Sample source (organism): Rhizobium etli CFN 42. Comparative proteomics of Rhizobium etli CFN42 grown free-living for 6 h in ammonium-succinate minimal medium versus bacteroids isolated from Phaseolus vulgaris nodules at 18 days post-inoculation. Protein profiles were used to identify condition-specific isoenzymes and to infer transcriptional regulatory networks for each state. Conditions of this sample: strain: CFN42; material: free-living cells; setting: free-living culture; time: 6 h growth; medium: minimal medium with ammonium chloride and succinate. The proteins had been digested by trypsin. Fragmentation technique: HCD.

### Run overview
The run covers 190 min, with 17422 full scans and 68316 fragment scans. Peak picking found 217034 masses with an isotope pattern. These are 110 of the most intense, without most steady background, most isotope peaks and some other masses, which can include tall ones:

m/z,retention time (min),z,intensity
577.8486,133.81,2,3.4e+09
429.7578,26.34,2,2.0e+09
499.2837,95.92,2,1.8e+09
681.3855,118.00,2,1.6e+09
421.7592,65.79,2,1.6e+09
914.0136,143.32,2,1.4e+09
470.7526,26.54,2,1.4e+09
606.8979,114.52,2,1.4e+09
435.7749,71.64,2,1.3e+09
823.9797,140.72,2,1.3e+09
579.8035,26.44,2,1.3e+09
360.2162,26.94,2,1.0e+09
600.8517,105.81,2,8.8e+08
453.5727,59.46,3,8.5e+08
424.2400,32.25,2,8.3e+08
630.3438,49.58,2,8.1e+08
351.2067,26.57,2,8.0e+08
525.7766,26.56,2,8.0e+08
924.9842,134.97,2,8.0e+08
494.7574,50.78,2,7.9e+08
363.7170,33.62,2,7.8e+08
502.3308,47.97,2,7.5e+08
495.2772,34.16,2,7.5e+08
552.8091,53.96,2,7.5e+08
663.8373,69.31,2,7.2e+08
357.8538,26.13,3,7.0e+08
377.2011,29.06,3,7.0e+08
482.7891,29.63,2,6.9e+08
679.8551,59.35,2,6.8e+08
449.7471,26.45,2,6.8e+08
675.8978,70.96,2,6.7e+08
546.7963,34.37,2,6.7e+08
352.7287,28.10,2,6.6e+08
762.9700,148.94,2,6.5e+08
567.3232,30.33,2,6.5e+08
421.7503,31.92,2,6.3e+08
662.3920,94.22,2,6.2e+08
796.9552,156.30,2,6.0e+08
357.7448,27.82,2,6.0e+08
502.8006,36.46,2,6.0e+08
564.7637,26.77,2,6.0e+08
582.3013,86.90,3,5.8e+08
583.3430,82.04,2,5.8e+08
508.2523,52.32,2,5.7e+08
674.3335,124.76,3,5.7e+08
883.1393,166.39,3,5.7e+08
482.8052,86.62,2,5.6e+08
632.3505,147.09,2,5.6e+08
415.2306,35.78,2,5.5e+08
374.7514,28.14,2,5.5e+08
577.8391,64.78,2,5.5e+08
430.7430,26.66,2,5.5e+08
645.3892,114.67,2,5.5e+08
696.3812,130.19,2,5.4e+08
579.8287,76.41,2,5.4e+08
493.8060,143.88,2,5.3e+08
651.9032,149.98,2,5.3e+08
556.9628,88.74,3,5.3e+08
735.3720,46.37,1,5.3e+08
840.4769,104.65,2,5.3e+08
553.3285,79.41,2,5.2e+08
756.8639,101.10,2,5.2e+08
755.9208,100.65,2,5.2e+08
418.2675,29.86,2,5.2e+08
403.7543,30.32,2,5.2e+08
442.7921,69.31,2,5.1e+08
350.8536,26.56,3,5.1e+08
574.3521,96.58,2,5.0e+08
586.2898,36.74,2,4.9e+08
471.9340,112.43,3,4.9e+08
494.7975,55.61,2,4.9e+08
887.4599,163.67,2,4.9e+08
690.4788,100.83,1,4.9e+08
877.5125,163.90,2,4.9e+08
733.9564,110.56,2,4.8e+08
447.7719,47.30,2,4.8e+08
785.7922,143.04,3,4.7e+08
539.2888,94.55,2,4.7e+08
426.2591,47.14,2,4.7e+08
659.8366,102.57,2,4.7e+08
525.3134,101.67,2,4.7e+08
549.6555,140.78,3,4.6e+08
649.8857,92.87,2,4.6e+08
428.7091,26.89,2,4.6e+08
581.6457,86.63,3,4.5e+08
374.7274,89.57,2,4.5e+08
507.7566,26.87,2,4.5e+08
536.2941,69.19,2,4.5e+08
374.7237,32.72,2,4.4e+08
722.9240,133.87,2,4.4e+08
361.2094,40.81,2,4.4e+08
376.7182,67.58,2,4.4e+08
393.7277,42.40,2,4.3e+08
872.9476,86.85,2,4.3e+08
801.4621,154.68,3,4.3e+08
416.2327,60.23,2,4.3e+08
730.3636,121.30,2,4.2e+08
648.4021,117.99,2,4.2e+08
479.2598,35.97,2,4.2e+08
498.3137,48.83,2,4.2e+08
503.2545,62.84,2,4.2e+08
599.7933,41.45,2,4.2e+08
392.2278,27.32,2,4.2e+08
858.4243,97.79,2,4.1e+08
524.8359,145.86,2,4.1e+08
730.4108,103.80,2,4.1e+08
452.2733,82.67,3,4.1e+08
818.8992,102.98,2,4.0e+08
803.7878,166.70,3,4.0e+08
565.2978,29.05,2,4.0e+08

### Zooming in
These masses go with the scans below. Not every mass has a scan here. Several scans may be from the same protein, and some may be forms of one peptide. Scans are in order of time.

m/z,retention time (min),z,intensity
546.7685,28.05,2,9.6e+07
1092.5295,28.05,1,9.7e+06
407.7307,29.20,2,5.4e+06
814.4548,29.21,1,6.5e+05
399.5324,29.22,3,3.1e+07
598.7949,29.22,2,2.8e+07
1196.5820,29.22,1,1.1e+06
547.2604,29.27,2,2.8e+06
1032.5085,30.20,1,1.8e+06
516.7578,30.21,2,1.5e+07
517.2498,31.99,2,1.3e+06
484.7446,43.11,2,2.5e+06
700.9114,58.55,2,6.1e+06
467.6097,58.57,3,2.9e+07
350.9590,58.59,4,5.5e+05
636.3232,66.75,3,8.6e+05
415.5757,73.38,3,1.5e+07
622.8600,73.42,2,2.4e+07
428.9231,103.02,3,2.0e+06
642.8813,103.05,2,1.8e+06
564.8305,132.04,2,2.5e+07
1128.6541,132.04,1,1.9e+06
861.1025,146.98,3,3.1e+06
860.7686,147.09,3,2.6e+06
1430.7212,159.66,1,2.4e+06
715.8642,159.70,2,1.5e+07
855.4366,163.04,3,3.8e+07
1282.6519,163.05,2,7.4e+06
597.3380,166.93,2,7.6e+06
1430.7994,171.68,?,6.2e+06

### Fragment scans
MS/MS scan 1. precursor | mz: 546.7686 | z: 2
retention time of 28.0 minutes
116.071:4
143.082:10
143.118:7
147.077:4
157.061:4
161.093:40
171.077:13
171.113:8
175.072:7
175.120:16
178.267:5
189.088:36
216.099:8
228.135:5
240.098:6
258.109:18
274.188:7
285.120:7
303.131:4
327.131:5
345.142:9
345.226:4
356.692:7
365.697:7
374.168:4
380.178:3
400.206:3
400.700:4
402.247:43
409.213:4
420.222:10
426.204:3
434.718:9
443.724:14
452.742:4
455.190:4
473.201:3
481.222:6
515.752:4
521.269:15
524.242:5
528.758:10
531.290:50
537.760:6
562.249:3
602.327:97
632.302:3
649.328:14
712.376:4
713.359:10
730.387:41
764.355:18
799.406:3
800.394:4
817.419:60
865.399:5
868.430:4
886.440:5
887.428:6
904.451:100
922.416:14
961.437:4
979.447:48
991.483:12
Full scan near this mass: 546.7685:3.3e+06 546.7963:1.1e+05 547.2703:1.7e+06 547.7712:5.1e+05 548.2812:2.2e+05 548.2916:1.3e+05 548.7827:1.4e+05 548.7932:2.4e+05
Leading candidate: TSSSQAEGAVR, 99%
Protein: Glutamate synthase small subunit protein (gltD, Q2K4B5)
Annotated peaks: 143.118: int. AV-CO, 147.077: int. SS-CO, 157.061: int. SS-H2O, 161.093: a_2, 171.077: b_2-H2O, 171.113: int. AV, 175.072: int. SS, 175.120: y_1, 189.088: b_2, 216.099: int. SQ, 228.135: int. GAV, 258.109: b_3-H2O, 274.188: y_2, 285.120: int. SSQ-H2O, 303.131: int. SSQ, 345.142: b_4-H2O, 345.226: y_3, 356.692: y_7-H2O²⁺, 365.697: y_7²⁺, 374.168: int. SSQA, 400.206: y_8-H2O²⁺, 400.700: y_8-NH3²⁺, 402.247: y_4, 409.213: y_8²⁺, 443.724: y_9-H2O²⁺, 473.201: b_5-H2O, 531.290: y_5, 537.760: parent-H2O²⁺, 562.249: b_6, 602.327: y_6, 712.376: y_7-H2O, 713.359: y_7-NH3, 730.387: y_7, 799.406: y_8-H2O, 800.394: y_8-NH3, 817.419: y_8, 886.440: y_9-H2O, 887.428: y_9-NH3, 904.451: y_9, 991.483: y_10

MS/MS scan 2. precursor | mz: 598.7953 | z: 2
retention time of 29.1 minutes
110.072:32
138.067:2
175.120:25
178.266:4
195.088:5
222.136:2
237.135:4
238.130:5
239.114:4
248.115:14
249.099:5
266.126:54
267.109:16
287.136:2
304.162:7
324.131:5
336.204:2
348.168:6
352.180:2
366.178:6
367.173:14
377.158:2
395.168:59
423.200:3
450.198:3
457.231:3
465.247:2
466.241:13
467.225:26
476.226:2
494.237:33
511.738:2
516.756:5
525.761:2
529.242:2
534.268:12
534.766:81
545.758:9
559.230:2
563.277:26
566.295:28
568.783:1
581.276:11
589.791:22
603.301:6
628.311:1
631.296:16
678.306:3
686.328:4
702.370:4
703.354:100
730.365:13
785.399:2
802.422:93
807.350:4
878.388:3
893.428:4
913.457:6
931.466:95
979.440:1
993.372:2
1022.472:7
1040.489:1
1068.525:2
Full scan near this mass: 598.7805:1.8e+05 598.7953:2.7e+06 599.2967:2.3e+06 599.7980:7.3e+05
Leading candidate: AGHEVHVYER, 99%
Protein: Glutamate synthase small subunit protein (gltD, Q2K4B5)
Annotated peaks: 110.072: Imm-H, 175.120: y_1, 195.088: int. GH, 237.135: int. VH, 238.130: a_3, 239.114: int. HE-CO, 248.115: b_3-H2O, 249.099: int. HE-H2O, 266.126: b_3, 267.109: int. HE, 287.136: y_2-NH3, 304.162: y_2, 324.131: int. GHE, 336.204: int. VHV, 348.168: int. HEV-H2O, 352.180: y_5²⁺, 366.178: int. HEV, 367.173: a_4, 377.158: b_4-H2O, 395.168: b_4, 423.200: int. GHEV, 450.198: y_3-NH3, 457.231: y_7-H2O²⁺, 465.247: int. EVHV, 466.241: y_7²⁺, 467.225: y_3, 476.226: b_5-H2O, 494.237: b_5, 511.738: b_9²⁺, 525.761: y_8-H2O²⁺, 529.242: int. HVYE, 534.766: y_8²⁺, 563.277: y_9²⁺, 566.295: y_4, 589.791: parent-H2O²⁺, 603.301: a_6, 631.296: b_6, 686.328: y_5-NH3, 702.370: a_7, 703.354: y_5, 730.365: b_7, 785.399: y_6-NH3, 802.422: y_6, 893.428: b_8, 913.457: y_7-H2O, 931.466: y_7, 1022.472: b_9, 1068.525: y_8

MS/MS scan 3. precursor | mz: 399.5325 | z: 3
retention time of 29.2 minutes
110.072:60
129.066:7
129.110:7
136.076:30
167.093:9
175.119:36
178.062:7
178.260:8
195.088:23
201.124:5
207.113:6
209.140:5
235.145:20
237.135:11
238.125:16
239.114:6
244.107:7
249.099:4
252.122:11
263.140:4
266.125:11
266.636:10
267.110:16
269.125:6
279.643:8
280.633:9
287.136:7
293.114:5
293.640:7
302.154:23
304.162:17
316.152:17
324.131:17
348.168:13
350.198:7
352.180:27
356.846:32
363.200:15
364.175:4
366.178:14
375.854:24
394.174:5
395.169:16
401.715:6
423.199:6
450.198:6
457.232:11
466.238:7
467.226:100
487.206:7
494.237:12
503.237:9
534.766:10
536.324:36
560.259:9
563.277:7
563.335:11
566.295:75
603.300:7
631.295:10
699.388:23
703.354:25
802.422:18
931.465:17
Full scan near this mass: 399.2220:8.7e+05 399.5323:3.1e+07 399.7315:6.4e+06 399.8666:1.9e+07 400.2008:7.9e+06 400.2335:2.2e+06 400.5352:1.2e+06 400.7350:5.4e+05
Same neutral mass as scan 2, in a different charge state and at about the same time. The peaks in common include scan 2's y_4, y_5, y_5²⁺, y_6, y_7, y_7²⁺, y_8²⁺ and y_9²⁺.
Leading candidate: AGHEVHVYER, 99%
Protein: Glutamate synthase small subunit protein (gltD, Q2K4B5)
Annotated peaks: 110.072: Imm-H, 129.066: b_2, 136.076: Imm-Y, 167.093: int. GH-CO, 175.119: y_1, 195.088: int. GH, 209.140: int. VH-CO, 235.145: int. VY-CO, 237.135: int. VH, 239.114: int. HE-CO, 249.099: int. HE-H2O, 263.140: int. VY, 266.125: b_3, 267.110: int. HE, 287.136: y_2-NH3, 293.114: int. YE, 304.162: y_2, 316.152: b_6²⁺, 324.131: int. GHE, 348.168: int. HEV-H2O, 352.180: y_5²⁺, 356.846: y_8³⁺, 366.178: int. HEV, 375.854: y_9³⁺, 395.169: b_4, 401.715: y_6²⁺, 423.199: int. GHEV, 450.198: y_3-NH3, 457.232: y_7-H2O²⁺, 466.238: y_7²⁺, 467.226: y_3, 494.237: b_5, 503.237: int. HEVH, 534.766: y_8²⁺, 563.277: y_9²⁺, 566.295: y_4, 603.300: a_6, 631.295: b_6, 703.354: y_5, 802.422: y_6, 931.465: y_7

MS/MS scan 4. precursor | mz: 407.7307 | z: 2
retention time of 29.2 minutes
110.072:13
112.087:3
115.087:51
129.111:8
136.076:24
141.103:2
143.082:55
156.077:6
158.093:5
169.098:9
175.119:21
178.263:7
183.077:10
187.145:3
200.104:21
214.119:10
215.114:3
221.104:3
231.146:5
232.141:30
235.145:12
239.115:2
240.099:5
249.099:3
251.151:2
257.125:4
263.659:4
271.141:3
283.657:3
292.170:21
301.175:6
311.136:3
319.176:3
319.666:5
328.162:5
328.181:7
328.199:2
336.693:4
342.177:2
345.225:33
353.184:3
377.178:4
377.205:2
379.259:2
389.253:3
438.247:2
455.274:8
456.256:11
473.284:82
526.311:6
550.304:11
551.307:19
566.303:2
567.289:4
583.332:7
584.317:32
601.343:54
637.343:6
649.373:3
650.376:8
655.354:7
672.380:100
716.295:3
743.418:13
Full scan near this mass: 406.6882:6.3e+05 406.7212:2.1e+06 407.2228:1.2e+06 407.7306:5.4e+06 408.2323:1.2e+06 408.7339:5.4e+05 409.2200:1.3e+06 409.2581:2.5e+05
Leading candidate: AAAQQLGR, 99%
Protein: Glutamate synthase small subunit protein (gltD, Q2K4B5)
Annotated peaks: 112.087: Imm-R-NH3, 115.087: a_2, 143.082: b_2, 158.093: y_1-NH3, 175.119: y_1, 200.104: int. AQ, 214.119: b_3, 215.114: y_2-NH3, 232.141: y_2, 257.125: int. QQ, 271.141: int. AAQ, 301.175: y_5²⁺, 328.162: int. AQQ, 328.181: y_6-NH3²⁺, 328.199: y_3-NH3, 336.693: y_6²⁺, 342.177: b_4, 345.225: y_3, 455.274: y_4-H2O, 456.256: y_4-NH3, 473.284: y_4, 584.317: y_5-NH3, 601.343: y_5, 655.354: y_6-NH3, 672.380: y_6, 743.418: y_7

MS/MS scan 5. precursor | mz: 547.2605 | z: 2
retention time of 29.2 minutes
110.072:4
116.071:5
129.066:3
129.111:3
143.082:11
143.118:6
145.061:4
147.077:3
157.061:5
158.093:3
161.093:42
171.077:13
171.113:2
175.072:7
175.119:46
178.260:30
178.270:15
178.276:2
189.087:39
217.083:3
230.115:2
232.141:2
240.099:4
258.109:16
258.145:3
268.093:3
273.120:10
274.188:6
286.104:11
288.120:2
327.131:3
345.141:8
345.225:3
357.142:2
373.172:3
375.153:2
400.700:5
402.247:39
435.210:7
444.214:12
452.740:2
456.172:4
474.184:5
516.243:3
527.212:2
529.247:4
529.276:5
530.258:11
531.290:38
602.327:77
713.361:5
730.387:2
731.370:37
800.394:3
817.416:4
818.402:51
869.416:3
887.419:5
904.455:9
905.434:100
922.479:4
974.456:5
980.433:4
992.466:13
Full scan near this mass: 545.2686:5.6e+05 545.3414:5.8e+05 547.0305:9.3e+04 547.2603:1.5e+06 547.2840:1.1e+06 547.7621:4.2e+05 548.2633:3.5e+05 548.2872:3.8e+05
Against scan 1, this peptide measures about 0.98 Da heavier. The peaks in common include that scan's b_2, y_1, y_2, y_3, y_4, y_5 and y_6. Shifted by that mass: that scan's y_7 to 731.370, y_8 to 818.402, y_9 to 905.434, y_10 to 992.466.
Leading candidate: TSSSQ[Deamidated]AEGAVR, 99%
Protein: Glutamate synthase small subunit protein (gltD, Q2K4B5)
Annotated peaks: 129.066: int. GA, 143.118: int. AV-CO, 147.077: int. SS-CO, 157.061: int. SS-H2O, 158.093: y_1-NH3, 161.093: a_2, 171.077: b_2-H2O, 171.113: int. AV, 175.072: int. SS, 175.119: y_1, 189.087: b_2, 217.083: int. SQ[Deamidated], 258.109: b_3-H2O, 274.188: y_2, 288.120: int. SQ[Deamidated]A, 345.141: b_4-H2O, 345.225: y_3, 375.153: int. SSQ[Deamidated]A, 400.700: y_8-H2O²⁺, 402.247: y_4, 444.214: y_9-H2O²⁺, 474.184: b_5-H2O, 531.290: y_5, 602.327: y_6, 713.361: y_7-H2O, 731.370: y_7, 800.394: y_8-H2O, 818.402: y_8, 887.419: y_9-H2O, 905.434: y_9, 974.456: y_10-H2O, 992.466: y_10

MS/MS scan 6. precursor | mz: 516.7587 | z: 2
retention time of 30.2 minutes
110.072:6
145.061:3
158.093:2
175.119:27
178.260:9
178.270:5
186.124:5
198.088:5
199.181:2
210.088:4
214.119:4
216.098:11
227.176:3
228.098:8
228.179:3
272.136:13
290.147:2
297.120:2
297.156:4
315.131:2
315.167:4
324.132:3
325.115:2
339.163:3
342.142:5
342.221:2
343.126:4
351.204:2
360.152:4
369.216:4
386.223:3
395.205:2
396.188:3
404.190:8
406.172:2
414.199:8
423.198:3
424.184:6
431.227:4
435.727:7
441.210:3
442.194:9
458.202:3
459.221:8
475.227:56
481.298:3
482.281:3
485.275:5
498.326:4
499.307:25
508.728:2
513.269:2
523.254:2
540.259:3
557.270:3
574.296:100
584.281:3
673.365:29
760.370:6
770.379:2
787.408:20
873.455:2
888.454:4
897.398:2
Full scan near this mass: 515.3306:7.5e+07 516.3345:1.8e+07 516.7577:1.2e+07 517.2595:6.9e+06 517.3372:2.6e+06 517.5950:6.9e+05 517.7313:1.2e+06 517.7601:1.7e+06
Leading candidate: GSTNVVANDR, 99%
Protein: Glutamate synthase small subunit protein (gltD, Q2K4B5)
Annotated peaks: 145.061: b_2, 158.093: y_1-NH3, 175.119: y_1, 186.124: int. NV-CO, 198.088: int. TN-H2O, 214.119: int. NV, 216.098: int. TN, 228.098: b_3-H2O, 272.136: y_2-H2O, 290.147: y_2, 297.156: int. TNV-H2O, 315.167: int. TNV, 342.142: b_4-H2O, 343.126: b_4-NH3, 360.152: b_4, 404.190: y_3, 431.227: a_5, 435.727: y_8-H2O²⁺, 441.210: b_5-H2O, 442.194: b_5-NH3, 458.202: y_4-NH3, 459.221: b_5, 475.227: y_4, 557.270: y_5-NH3, 574.296: y_5, 673.365: y_6, 770.379: y_7-NH3, 787.408: y_7, 888.454: y_8

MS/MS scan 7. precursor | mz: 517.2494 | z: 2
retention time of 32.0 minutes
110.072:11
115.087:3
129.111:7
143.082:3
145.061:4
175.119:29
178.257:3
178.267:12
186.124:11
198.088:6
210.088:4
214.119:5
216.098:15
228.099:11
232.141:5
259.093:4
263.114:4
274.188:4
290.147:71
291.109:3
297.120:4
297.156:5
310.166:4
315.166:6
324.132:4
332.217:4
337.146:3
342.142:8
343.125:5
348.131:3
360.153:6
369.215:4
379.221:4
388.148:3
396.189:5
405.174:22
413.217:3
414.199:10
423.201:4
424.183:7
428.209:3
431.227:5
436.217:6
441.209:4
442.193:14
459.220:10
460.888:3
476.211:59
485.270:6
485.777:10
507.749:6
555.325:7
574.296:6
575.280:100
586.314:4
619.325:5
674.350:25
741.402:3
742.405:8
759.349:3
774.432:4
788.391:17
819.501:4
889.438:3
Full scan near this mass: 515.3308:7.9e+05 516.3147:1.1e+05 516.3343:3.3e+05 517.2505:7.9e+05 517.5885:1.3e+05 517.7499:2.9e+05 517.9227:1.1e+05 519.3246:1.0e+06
Relative to scan 6, the neutral mass is about 0.98 Da heavier. Recurring here: scan 6's b_2, b_4, b_5, y_1 and y_2. Shifted by that mass: scan 6's y_3 to 405.174, y_4 to 476.211, y_5 to 575.280, y_6 to 674.350, y_7 to 788.391.
Leading candidate: GSTNVVAN[Deamidated]DR, 99%
Protein: Glutamate synthase small subunit protein (gltD, Q2K4B5)
Annotated peaks: 145.061: b_2, 175.119: y_1, 186.124: int. NV-CO, 198.088: int. TN-H2O, 214.119: int. NV, 216.098: int. TN, 228.099: b_3-H2O, 290.147: y_2, 297.156: int. TNV-H2O, 315.166: int. TNV, 342.142: b_4-H2O, 343.125: b_4-NH3, 360.153: b_4, 388.148: y_3-NH3, 405.174: y_3, 431.227: a_5, 436.217: y_8-H2O²⁺, 441.209: b_5-H2O, 442.193: b_5-NH3, 459.220: b_5, 476.211: y_4, 575.280: y_5, 674.350: y_6, 788.391: y_7, 889.438: y_8

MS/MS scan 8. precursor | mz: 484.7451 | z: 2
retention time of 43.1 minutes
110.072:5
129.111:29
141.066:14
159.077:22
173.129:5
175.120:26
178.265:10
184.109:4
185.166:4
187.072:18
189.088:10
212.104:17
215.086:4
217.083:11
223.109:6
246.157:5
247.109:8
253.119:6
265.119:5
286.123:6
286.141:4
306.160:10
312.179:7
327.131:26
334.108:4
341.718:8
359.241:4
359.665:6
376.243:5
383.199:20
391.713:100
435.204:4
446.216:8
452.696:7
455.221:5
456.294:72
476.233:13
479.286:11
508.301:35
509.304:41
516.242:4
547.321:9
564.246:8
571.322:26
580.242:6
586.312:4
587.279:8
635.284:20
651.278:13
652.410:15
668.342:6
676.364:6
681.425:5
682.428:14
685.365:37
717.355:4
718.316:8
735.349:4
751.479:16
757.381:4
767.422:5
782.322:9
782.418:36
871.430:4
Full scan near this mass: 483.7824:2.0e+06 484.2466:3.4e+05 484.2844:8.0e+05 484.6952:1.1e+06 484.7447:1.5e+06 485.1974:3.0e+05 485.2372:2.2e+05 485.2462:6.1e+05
Leading candidate: ADPNDPIAR, 99%
Protein: L-lysine 2,3-aminomutase protein (kamA, Q2K300)
Annotated peaks: 159.077: a_2, 175.120: y_1, 184.109: int. PN-CO, 187.072: b_2, 212.104: int. PN, 246.157: y_2, 327.131: int. DPN, 359.241: y_3, 383.199: y_7-NH3²⁺, 391.713: y_7²⁺, 456.294: y_4, 476.233: parent-NH3²⁺, 571.322: y_5, 668.342: y_6-NH3, 685.365: y_6, 782.418: y_7

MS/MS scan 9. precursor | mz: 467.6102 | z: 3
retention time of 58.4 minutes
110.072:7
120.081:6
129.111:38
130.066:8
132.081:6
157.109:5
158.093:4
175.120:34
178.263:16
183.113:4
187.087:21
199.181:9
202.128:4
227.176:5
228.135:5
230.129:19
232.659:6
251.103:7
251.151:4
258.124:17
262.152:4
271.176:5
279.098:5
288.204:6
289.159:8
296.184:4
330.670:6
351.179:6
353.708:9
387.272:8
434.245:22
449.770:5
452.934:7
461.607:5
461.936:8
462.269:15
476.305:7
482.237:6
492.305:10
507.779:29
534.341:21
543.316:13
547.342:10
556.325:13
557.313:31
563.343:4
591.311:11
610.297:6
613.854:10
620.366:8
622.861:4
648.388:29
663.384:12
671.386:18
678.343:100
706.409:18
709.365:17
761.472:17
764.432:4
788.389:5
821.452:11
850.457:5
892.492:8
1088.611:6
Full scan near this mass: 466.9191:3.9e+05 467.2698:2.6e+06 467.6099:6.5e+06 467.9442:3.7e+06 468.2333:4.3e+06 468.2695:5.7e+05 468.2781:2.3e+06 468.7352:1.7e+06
Leading candidate: RRPVAGTEFVIR, 99%
Protein: Glutamate synthase small subunit protein (gltD, Q2K4B5)
Annotated peaks: 120.081: Imm-F, 157.109: b_2²⁺, 158.093: y_1-NH3, 175.120: y_1, 228.135: int. VAG, 271.176: y_2-NH3, 288.204: y_2, 296.184: b_2-NH3, 387.272: y_3, 434.245: b_8²⁺, 461.607: parent-H2O³⁺, 461.936: parent-NH3³⁺, 492.305: b_4-NH3, 507.779: b_9²⁺, 534.341: y_4, 557.313: b_10²⁺, 563.343: b_5-NH3, 613.854: b_11²⁺, 620.366: b_6-NH3, 622.861: y_11²⁺, 663.384: y_5, 764.432: y_6, 821.452: y_7, 850.457: b_8-NH3, 892.492: y_8, 1088.611: y_10

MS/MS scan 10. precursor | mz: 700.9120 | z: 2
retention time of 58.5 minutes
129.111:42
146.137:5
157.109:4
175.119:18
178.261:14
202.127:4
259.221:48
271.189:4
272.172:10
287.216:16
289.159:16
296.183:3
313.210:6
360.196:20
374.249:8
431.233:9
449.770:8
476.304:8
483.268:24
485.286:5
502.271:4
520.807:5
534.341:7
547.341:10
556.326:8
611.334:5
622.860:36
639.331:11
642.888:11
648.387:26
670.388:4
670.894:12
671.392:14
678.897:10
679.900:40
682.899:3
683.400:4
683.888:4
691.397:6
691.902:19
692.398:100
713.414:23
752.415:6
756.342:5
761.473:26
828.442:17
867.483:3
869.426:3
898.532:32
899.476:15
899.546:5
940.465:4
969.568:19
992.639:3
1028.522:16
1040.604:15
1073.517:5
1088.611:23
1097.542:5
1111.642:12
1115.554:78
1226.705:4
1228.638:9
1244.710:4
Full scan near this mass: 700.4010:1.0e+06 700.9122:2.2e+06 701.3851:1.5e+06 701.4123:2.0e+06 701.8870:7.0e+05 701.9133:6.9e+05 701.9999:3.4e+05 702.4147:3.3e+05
The same neutral mass as scan 9, at another charge and at about the same time. The peaks in common include that scan's y_1, y_4, y_10 and y_11²⁺.
Leading candidate: RRPVAGTEFVIR, 90%
Protein: Glutamate synthase small subunit protein (gltD, Q2K4B5)
Annotated peaks: 157.109: y_1-H2O, 175.119: y_1, 296.183: b_2-NH3, 313.210: b_2, 534.341: y_4, 622.860: y_11²⁺, 691.902: parent-H2O²⁺, 692.398: parent-NH3²⁺, 867.483: b_8, 1088.611: y_10, 1226.705: b_11, 1244.710: y_11

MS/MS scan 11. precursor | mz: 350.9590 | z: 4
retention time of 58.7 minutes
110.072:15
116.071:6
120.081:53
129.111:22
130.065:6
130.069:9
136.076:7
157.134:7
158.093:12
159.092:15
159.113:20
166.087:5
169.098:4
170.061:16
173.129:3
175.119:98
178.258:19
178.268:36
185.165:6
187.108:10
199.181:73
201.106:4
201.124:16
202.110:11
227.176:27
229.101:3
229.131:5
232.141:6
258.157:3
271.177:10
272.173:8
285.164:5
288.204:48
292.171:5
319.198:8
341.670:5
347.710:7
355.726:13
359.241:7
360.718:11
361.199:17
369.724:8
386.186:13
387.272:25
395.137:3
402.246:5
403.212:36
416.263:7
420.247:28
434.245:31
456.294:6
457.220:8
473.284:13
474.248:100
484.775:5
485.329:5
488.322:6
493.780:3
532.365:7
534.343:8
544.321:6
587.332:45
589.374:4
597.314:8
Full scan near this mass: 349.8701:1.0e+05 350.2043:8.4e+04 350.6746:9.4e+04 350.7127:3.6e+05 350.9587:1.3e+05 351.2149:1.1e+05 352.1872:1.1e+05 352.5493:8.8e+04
Same neutral mass as scan 9, in a different charge state and at about the same time. The peaks in common include that scan's b_8²⁺, y_1, y_2, y_3 and y_4.
Leading candidate: RRPVAGTEFVIR, 99%
Protein: Glutamate synthase small subunit protein (gltD, Q2K4B5)
Annotated peaks: 120.081: Imm-F, 158.093: y_1-NH3, 175.119: y_1, 271.177: y_2-NH3, 288.204: y_2, 319.198: b_6²⁺, 360.718: b_7-H2O²⁺, 369.724: b_7²⁺, 387.272: y_3, 434.245: b_8²⁺, 534.343: y_4

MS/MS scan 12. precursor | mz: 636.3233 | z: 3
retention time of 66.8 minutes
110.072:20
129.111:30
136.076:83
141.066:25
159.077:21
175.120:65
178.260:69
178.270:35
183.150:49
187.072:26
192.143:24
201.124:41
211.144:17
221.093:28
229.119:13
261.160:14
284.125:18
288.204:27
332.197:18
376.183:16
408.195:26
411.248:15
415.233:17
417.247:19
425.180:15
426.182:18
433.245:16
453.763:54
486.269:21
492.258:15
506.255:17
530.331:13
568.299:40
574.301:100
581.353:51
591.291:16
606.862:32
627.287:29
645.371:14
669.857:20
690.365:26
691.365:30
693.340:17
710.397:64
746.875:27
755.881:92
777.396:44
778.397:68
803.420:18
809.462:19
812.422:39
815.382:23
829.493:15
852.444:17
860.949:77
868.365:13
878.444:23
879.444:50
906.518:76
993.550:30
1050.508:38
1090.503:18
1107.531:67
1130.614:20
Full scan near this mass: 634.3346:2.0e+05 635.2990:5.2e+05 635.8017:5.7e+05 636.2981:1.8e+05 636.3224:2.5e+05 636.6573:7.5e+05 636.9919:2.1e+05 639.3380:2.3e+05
Leading candidate: ADPIGDHAHSPVEGIVHR, 99%
Protein: L-lysine 2,3-aminomutase protein (kamA, Q2K300)
Annotated peaks: 110.072: Imm-H, 159.077: a_2, 175.120: y_1, 187.072: b_2, 284.125: b_3, 411.248: y_3, 453.763: y_8²⁺, 574.301: y_16³⁺, 581.353: y_5, 591.291: int. PIGDHA, 669.857: y_12²⁺, 710.397: y_6, 746.875: y_14-H2O²⁺, 755.881: y_14²⁺, 803.420: y_15-H2O²⁺, 809.462: y_7, 812.422: y_15²⁺, 852.444: y_16-NH3²⁺, 860.949: y_16²⁺, 906.518: y_8, 993.550: y_9, 1130.614: y_10
Looks chimeric with: YGGNTSC[Carbamidomethyl]IEIR/2 at m/z 635.30, with 221.093: b_2, 288.204: y_2, 417.247: y_3, 530.331: y_4, 690.365: y_5, 777.396: y_6, 878.444: y_7

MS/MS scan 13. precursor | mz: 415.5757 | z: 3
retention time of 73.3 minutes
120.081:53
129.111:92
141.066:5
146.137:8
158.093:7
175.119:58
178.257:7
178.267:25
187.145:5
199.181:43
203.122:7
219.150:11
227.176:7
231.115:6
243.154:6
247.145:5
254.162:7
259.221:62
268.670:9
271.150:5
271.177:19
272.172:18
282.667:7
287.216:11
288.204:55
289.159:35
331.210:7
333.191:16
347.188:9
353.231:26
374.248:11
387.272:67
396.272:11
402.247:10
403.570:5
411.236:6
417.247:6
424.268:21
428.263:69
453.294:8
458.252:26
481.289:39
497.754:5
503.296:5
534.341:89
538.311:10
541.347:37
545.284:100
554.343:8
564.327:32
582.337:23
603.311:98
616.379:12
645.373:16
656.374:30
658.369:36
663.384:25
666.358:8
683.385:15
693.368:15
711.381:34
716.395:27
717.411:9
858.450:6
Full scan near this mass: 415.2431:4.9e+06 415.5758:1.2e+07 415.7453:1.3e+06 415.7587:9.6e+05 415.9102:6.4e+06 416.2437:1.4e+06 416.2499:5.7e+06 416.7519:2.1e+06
Compared with scan 11, the neutral mass is about 156.10 Da lighter. Recurring here: that scan's y_1, y_2, y_3 and y_4.
Leading candidate: RPVAGTEFVIR, 99%
Protein: Glutamate synthase small subunit protein (gltD, Q2K4B5)
Annotated peaks: 120.081: Imm-F, 158.093: y_1-NH3, 175.119: y_1, 254.162: b_2, 271.177: y_2-NH3, 282.667: b_6-H2O²⁺, 288.204: y_2, 347.188: b_7-H2O²⁺, 353.231: b_3, 387.272: y_3, 396.272: a_4, 424.268: b_4, 453.294: a_5, 481.289: b_5, 534.341: y_4, 554.343: a_6, 564.327: b_6-H2O, 582.337: b_6, 645.373: y_5-H2O, 663.384: y_5, 683.385: a_7, 693.368: b_7-H2O, 711.381: b_7, 858.450: b_8

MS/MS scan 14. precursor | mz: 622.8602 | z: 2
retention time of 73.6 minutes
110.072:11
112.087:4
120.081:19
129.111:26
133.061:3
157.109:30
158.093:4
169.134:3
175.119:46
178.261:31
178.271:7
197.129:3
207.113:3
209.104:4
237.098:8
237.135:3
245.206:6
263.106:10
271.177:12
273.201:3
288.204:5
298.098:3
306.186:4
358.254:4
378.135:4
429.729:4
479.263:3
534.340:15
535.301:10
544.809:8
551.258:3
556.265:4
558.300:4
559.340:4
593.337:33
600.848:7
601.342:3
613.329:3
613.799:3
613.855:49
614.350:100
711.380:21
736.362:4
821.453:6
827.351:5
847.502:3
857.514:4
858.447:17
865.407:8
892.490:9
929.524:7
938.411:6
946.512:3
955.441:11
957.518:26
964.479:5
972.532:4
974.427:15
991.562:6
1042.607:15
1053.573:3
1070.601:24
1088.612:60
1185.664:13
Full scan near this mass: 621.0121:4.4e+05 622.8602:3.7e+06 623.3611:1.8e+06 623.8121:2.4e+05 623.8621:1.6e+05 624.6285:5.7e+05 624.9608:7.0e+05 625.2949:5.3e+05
Same neutral mass as scan 13, in a different charge state and at about the same time. The peaks in common include that scan's b_7, b_8, y_1, y_2 and y_4.
Leading candidate: RPVAGTEFVIR, 99%
Protein: Glutamate synthase small subunit protein (gltD, Q2K4B5)
Annotated peaks: 112.087: Imm-R-NH3, 120.081: Imm-F, 157.109: y_1-H2O, 158.093: y_1-NH3, 169.134: int. PV-CO, 175.119: y_1, 197.129: int. PV, 237.135: b_2-NH3, 271.177: y_2-NH3, 288.204: y_2, 429.729: b_8²⁺, 479.263: b_9²⁺, 534.340: y_4, 544.809: y_10²⁺, 613.855: parent-H2O²⁺, 614.350: parent-NH3²⁺, 711.380: b_7, 821.453: y_7, 858.447: b_8, 892.490: y_8, 929.524: a_9, 957.518: b_9, 991.562: y_9, 1042.607: a_10, 1053.573: b_10-NH3, 1070.601: b_10, 1088.612: y_10

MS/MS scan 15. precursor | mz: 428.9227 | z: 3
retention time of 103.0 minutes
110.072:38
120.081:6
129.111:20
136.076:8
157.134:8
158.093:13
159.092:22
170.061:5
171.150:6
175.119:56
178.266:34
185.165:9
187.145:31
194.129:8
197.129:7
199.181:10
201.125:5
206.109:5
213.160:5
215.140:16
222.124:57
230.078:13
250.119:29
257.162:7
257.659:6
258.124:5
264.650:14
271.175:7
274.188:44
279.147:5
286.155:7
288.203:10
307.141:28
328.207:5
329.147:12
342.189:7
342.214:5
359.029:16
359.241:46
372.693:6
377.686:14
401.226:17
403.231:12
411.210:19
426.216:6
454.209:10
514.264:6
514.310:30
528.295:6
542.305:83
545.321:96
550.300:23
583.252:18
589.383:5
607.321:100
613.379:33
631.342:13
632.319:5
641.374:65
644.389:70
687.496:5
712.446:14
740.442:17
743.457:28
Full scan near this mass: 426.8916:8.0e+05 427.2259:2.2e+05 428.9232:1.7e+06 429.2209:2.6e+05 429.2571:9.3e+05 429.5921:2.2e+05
Leading candidate: RGQSLVVWAIR, 99%
Protein: Glutamate synthase small subunit protein (gltD, Q2K4B5)
Annotated peaks: 158.093: y_1-NH3, 159.092: Imm-W, 175.119: y_1, 185.165: int. LV-CO, 201.125: int. SL, 206.109: b_4-H2O²⁺, 213.160: int. LV, 258.124: int. WA, 264.650: y_4-NH3²⁺, 271.175: y_2-NH3, 286.155: int. VW, 288.203: y_2, 342.189: b_3, 342.214: y_3-NH3, 359.241: y_3, 411.210: b_4-H2O, 514.310: a_5, 528.295: y_4-NH3, 542.305: b_5, 545.321: y_4, 613.379: a_6, 641.374: b_6, 644.389: y_5, 712.446: a_7, 740.442: b_7, 743.457: y_6

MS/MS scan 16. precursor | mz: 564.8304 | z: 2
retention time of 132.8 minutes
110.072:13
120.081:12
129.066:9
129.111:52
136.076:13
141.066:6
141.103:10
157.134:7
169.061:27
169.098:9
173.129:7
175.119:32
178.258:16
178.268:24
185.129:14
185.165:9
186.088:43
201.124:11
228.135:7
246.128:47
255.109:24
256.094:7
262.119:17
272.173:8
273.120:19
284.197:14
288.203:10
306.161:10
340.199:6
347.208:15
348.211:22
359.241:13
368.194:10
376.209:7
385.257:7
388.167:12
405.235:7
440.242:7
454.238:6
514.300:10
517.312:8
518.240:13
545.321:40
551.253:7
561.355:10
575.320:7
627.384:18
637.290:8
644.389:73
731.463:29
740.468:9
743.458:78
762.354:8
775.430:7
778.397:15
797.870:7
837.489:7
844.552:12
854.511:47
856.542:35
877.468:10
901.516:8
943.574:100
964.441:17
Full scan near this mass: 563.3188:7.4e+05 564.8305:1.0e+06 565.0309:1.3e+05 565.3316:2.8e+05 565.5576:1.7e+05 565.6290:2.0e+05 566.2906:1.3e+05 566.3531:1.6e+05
Relative to scan 15, this peptide measures about 156.10 Da lighter. Shared peaks include that scan's y_1, y_2, y_3, y_4, y_5 and y_6. Moved by the same mass: scan 15's b_3 to 186.088 (b_2 here).
Leading candidate: GQSLVVWAIR, 99%
Protein: Glutamate synthase small subunit protein (gltD, Q2K4B5)
Annotated peaks: 157.134: int. AI-CO, 169.061: b_2-NH3, 173.129: int. SL-CO, 175.119: y_1, 185.129: int. AI, 186.088: b_2, 201.124: int. SL, 255.109: b_3-H2O, 256.094: b_3-NH3, 273.120: b_3, 288.203: y_2, 359.241: y_3, 368.194: b_4-H2O, 545.321: y_4, 644.389: y_5, 743.458: y_6, 856.542: y_7, 943.574: y_8
Looks chimeric with: C[Carbamidomethyl]INLLEIPR/2 at m/z 564.32, with 272.173: y_2, 385.257: y_3, 388.167: b_3, 514.300: y_4, 627.384: y_5, 740.468: y_6, 854.511: y_7

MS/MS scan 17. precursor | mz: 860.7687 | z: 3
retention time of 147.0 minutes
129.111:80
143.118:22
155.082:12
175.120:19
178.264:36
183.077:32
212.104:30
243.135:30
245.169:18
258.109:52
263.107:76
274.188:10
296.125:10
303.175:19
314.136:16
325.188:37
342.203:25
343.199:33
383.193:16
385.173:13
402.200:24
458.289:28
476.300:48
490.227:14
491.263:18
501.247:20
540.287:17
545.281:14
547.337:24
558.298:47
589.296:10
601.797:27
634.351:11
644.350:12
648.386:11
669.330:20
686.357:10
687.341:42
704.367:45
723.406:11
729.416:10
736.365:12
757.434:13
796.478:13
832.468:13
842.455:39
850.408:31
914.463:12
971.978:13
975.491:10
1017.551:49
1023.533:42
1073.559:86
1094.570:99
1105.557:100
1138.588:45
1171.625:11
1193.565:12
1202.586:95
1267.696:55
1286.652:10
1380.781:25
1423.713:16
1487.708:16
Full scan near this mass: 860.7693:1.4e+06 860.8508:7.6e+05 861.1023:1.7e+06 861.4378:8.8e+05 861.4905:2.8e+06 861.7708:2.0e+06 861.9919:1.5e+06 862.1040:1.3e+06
Leading candidate: EAGIPGIDLAGVHDAM[Oxidation]PYLVQQNR, 90%
Protein: Glutamate synthase small subunit protein (gltD, Q2K4B5)
Annotated peaks: 175.120: y_1, 183.077: b_2-H2O, 258.109: b_3, 545.281: y_4, 644.350: y_5, 757.434: y_6, 914.463: y_16²⁺, 971.978: y_17²⁺, 1017.551: y_8, 1073.559: y_20-CH4SO²⁺, 1105.557: y_20²⁺, 1171.625: y_10-CH4SO, 1286.652: y_11-CH4SO, 1423.713: y_12-CH4SO, 1487.708: y_12

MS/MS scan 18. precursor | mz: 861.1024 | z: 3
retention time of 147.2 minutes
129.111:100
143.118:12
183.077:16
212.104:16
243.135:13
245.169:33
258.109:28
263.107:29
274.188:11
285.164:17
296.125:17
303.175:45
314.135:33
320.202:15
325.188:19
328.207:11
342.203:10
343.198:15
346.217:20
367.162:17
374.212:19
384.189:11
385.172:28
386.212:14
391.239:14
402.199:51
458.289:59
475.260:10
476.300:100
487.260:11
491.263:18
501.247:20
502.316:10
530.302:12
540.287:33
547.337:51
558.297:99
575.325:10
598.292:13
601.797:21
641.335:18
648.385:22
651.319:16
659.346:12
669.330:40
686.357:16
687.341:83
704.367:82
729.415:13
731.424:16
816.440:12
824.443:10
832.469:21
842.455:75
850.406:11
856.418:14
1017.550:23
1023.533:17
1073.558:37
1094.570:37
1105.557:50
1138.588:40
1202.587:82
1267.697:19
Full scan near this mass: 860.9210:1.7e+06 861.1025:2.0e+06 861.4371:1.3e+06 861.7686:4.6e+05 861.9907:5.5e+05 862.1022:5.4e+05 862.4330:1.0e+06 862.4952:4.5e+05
Leading candidate: EAGIPGIDLAGVHDAM[Oxidation]PYLVQQNR selected as M+1, 55%
Protein: Glutamate synthase small subunit protein (gltD, Q2K4B5), if the peptide is right
Annotated peaks: 183.077: b_2-H2O, 258.109: b_3, 1017.550: y_8, 1073.558: y_20-CH4SO²⁺, 1105.557: y_20²⁺

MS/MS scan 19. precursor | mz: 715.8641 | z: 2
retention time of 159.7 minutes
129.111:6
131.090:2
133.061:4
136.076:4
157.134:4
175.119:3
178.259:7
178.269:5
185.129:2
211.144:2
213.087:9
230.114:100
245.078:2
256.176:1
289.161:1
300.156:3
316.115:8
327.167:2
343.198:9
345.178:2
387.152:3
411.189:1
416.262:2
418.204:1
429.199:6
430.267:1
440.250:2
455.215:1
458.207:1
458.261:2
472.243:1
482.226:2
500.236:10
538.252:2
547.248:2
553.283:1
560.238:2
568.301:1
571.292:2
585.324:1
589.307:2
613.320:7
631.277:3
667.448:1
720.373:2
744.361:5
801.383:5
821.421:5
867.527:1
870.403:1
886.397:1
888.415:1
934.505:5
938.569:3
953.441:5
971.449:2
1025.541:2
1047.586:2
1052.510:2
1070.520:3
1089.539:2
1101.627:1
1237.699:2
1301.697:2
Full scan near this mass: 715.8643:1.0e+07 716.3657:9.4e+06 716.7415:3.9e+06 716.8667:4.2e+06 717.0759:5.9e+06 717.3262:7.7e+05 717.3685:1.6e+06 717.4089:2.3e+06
Leading candidate: AIDEALMGSTVLPN, 99%
Protein: Glutamate synthase small subunit protein (gltD, Q2K4B5)
Annotated peaks: 133.061: y_1, 157.134: a_2, 185.129: b_2, 211.144: int. LP, 213.087: y_2-NH3, 230.114: y_2, 245.078: int. DE, 300.156: b_3, 316.115: int. DEA, 343.198: y_3, 345.178: int. GSTV, 411.189: b_4-H2O, 429.199: b_4, 472.243: a_5, 482.226: b_5-H2O, 500.236: b_5, 585.324: a_6, 613.320: b_6, 744.361: b_7, 801.383: b_8, 870.403: b_9-H2O, 888.415: b_9, 971.449: b_10-H2O, 1070.520: b_11-H2O

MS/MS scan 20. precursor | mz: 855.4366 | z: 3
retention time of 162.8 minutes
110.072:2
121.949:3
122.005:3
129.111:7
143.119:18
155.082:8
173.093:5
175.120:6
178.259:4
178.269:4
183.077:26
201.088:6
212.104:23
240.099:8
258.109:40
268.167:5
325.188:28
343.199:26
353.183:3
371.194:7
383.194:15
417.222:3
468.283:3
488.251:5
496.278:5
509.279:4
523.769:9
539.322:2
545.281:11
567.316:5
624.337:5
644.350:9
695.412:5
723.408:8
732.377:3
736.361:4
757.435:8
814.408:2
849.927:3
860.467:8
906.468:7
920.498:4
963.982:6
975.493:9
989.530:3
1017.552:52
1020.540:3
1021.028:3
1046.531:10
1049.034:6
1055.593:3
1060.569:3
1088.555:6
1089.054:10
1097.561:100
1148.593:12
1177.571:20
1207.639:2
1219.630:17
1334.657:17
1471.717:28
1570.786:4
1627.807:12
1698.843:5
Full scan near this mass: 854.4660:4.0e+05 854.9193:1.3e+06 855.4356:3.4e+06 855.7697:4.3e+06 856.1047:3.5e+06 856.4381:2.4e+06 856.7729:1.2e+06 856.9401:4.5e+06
Compared with scan 17, this peptide measures about 16.00 Da lighter. The peaks in common include that scan's b_3, y_1, y_4, y_5, y_6 and y_8. Moved by the same mass, divided by the ion's charge: that scan's y_12 to 1471.717, y_16²⁺ to 906.468, y_17²⁺ to 963.982, y_20²⁺ to 1097.561.
Leading candidate: EAGIPGIDLAGVHDAMPYLVQQNR, 99%
Protein: Glutamate synthase small subunit protein (gltD, Q2K4B5)
Annotated peaks: 110.072: Imm-H, 155.082: int. PG, 173.093: a_2, 175.120: y_1, 183.077: b_2-H2O, 201.088: b_2, 240.099: b_3-H2O, 258.109: b_3, 268.167: int. GIP, 325.188: int. GIPG, 343.199: a_4, 353.183: b_4-H2O, 371.194: b_4, 383.194: int. PGID, 417.222: y_3, 496.278: int. PGIDL, 509.279: y_8²⁺, 545.281: y_4, 567.316: int. PGIDLA, 644.350: y_5, 736.361: y_12²⁺, 757.435: y_6, 814.408: y_14²⁺, 849.927: y_15²⁺, 906.468: y_16²⁺, 920.498: y_7, 963.982: y_17²⁺, 1017.552: y_8, 1049.034: y_19²⁺, 1088.555: y_20-H2O²⁺, 1089.054: y_20-NH3²⁺, 1097.561: y_20²⁺, 1148.593: y_9, 1219.630: y_10, 1334.657: y_11, 1471.717: y_12, 1570.786: y_13, 1627.807: y_14, 1698.843: y_15

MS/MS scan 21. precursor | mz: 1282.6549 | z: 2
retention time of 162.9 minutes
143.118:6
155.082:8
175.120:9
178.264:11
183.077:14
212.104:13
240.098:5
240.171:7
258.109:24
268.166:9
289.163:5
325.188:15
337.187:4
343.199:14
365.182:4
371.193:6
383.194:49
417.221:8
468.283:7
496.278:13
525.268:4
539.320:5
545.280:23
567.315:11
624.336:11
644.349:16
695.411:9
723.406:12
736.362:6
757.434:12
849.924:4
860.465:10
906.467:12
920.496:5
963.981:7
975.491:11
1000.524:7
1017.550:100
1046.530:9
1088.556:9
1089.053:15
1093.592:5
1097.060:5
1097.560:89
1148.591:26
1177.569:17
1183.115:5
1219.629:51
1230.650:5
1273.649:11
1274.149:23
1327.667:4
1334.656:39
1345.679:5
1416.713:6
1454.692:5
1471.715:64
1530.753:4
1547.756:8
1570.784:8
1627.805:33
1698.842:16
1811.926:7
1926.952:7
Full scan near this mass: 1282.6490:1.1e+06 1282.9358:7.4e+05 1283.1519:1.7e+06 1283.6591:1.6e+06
The same neutral mass as scan 20, at another charge and at about the same time. Shared peaks include scan 20's y_12²⁺, y_13, y_14, y_15, y_15²⁺, y_16²⁺, y_17²⁺ and y_20²⁺.
Leading candidate: EAGIPGIDLAGVHDAMPYLVQQNR, 99%
Protein: Glutamate synthase small subunit protein (gltD, Q2K4B5)
Annotated peaks: 155.082: int. PG, 175.120: y_1, 183.077: b_2-H2O, 240.098: b_3-H2O, 258.109: b_3, 268.166: int. GIP, 289.163: y_2, 325.188: int. GIPG, 343.199: a_4, 371.193: b_4, 383.194: int. PGID, 417.221: y_3, 496.278: int. PGIDL, 525.268: b_6, 545.280: y_4, 567.315: int. PGIDLA, 644.349: y_5, 736.362: y_12²⁺, 757.434: y_6, 849.924: y_15²⁺, 906.467: y_16²⁺, 920.496: y_7, 963.981: y_17²⁺, 1000.524: y_8-NH3, 1017.550: y_8, 1088.556: y_20-H2O²⁺, 1089.053: y_20-NH3²⁺, 1093.592: b_12, 1097.560: y_20²⁺, 1148.591: y_9, 1219.629: y_10, 1230.650: b_13, 1273.649: parent-H2O²⁺, 1274.149: parent-NH3²⁺, 1327.667: b_14-H2O, 1334.656: y_11, 1345.679: b_14, 1416.713: b_15, 1454.692: y_12-NH3, 1471.715: y_12, 1547.756: b_16, 1570.784: y_13, 1627.805: y_14, 1698.842: y_15, 1811.926: y_16, 1926.952: y_17

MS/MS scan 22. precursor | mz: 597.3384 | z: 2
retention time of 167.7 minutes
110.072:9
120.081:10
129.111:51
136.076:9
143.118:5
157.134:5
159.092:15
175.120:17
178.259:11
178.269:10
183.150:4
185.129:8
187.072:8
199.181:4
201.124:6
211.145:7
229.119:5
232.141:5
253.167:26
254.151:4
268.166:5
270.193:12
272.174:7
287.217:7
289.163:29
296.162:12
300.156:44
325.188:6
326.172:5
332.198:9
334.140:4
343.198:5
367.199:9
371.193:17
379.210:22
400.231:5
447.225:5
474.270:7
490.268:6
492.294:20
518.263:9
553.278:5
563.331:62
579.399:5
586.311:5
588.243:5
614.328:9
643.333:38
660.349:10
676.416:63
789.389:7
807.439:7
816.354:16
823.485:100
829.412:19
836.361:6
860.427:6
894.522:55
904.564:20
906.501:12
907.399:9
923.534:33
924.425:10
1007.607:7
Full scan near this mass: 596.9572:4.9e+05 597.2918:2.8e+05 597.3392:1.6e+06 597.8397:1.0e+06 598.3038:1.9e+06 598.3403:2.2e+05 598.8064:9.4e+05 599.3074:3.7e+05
Leading candidate: ADLAFIAIGFR, 99%
Protein: Glutamate synthase small subunit protein (gltD, Q2K4B5)
Annotated peaks: 120.081: Imm-F, 157.134: int. LA-CO, 175.120: y_1, 185.129: int. LA, 187.072: b_2, 201.124: int. DL-CO, 229.119: int. DL, 300.156: b_3, 332.198: int. LAF, 343.198: a_4, 371.193: b_4, 379.210: y_3, 447.225: int. DLAF, 490.268: a_5, 492.294: y_4, 518.263: b_5, 563.331: y_5, 676.416: y_6, 823.485: y_7, 894.522: y_8, 1007.607: y_9

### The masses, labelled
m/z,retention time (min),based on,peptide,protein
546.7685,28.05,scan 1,TSSSQAEGAVR,gltD
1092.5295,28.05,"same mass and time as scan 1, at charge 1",TSSSQAEGAVR,gltD
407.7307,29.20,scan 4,AAAQQLGR,gltD
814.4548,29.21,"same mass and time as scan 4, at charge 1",AAAQQLGR,gltD
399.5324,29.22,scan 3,AGHEVHVYER,gltD
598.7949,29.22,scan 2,AGHEVHVYER,gltD
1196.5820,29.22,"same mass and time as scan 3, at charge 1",AGHEVHVYER,gltD
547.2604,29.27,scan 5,TSSSQ[Deamidated]AEGAVR,gltD
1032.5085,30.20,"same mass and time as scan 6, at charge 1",GSTNVVANDR,gltD
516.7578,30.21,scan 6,GSTNVVANDR,gltD
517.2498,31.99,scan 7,GSTNVVAN[Deamidated]DR,gltD
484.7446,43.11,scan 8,ADPNDPIAR,kamA
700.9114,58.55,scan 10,RRPVAGTEFVIR,gltD
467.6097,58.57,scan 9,RRPVAGTEFVIR,gltD
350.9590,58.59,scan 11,RRPVAGTEFVIR,gltD
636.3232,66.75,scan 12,ADPIGDHAHSPVEGIVHR,kamA
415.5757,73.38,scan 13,RPVAGTEFVIR,gltD
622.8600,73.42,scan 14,RPVAGTEFVIR,gltD
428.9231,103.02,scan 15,RGQSLVVWAIR,gltD
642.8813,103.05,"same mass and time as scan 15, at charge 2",RGQSLVVWAIR,gltD
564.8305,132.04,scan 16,GQSLVVWAIR,gltD
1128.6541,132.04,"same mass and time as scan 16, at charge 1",GQSLVVWAIR,gltD
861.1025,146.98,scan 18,EAGIPGIDLAGVHDAM[Oxidation]PYLVQQNR selected as M+1 (uncertain),"gltD, if the peptide is right"
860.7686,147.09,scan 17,EAGIPGIDLAGVHDAM[Oxidation]PYLVQQNR,gltD
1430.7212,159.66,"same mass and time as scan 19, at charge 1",AIDEALMGSTVLPN,gltD
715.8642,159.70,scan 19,AIDEALMGSTVLPN,gltD
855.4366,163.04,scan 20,EAGIPGIDLAGVHDAMPYLVQQNR,gltD
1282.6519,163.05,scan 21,EAGIPGIDLAGVHDAMPYLVQQNR,gltD
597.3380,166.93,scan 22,ADLAFIAIGFR,gltD
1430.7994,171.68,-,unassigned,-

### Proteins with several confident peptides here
- Scans 1, 2, 3, 4, 5, 6, 7, 9, 10, 11, 13, 14, 15, 16, 17, 19, 20, 21 and 22: 11 peptides of Glutamate synthase small subunit protein (gltD, Q2K4B5). These scans cover residues 159-176, 245-268, 344-354, 382-404, 427-436, 453-463 and 471-484 of its 484 residues. Scan 18 may belong here too.
- Scans 8 and 12: 2 peptides of L-lysine 2,3-aminomutase protein (kamA, Q2K300). These scans cover residues 49-57 and 74-91 of its 349 residues.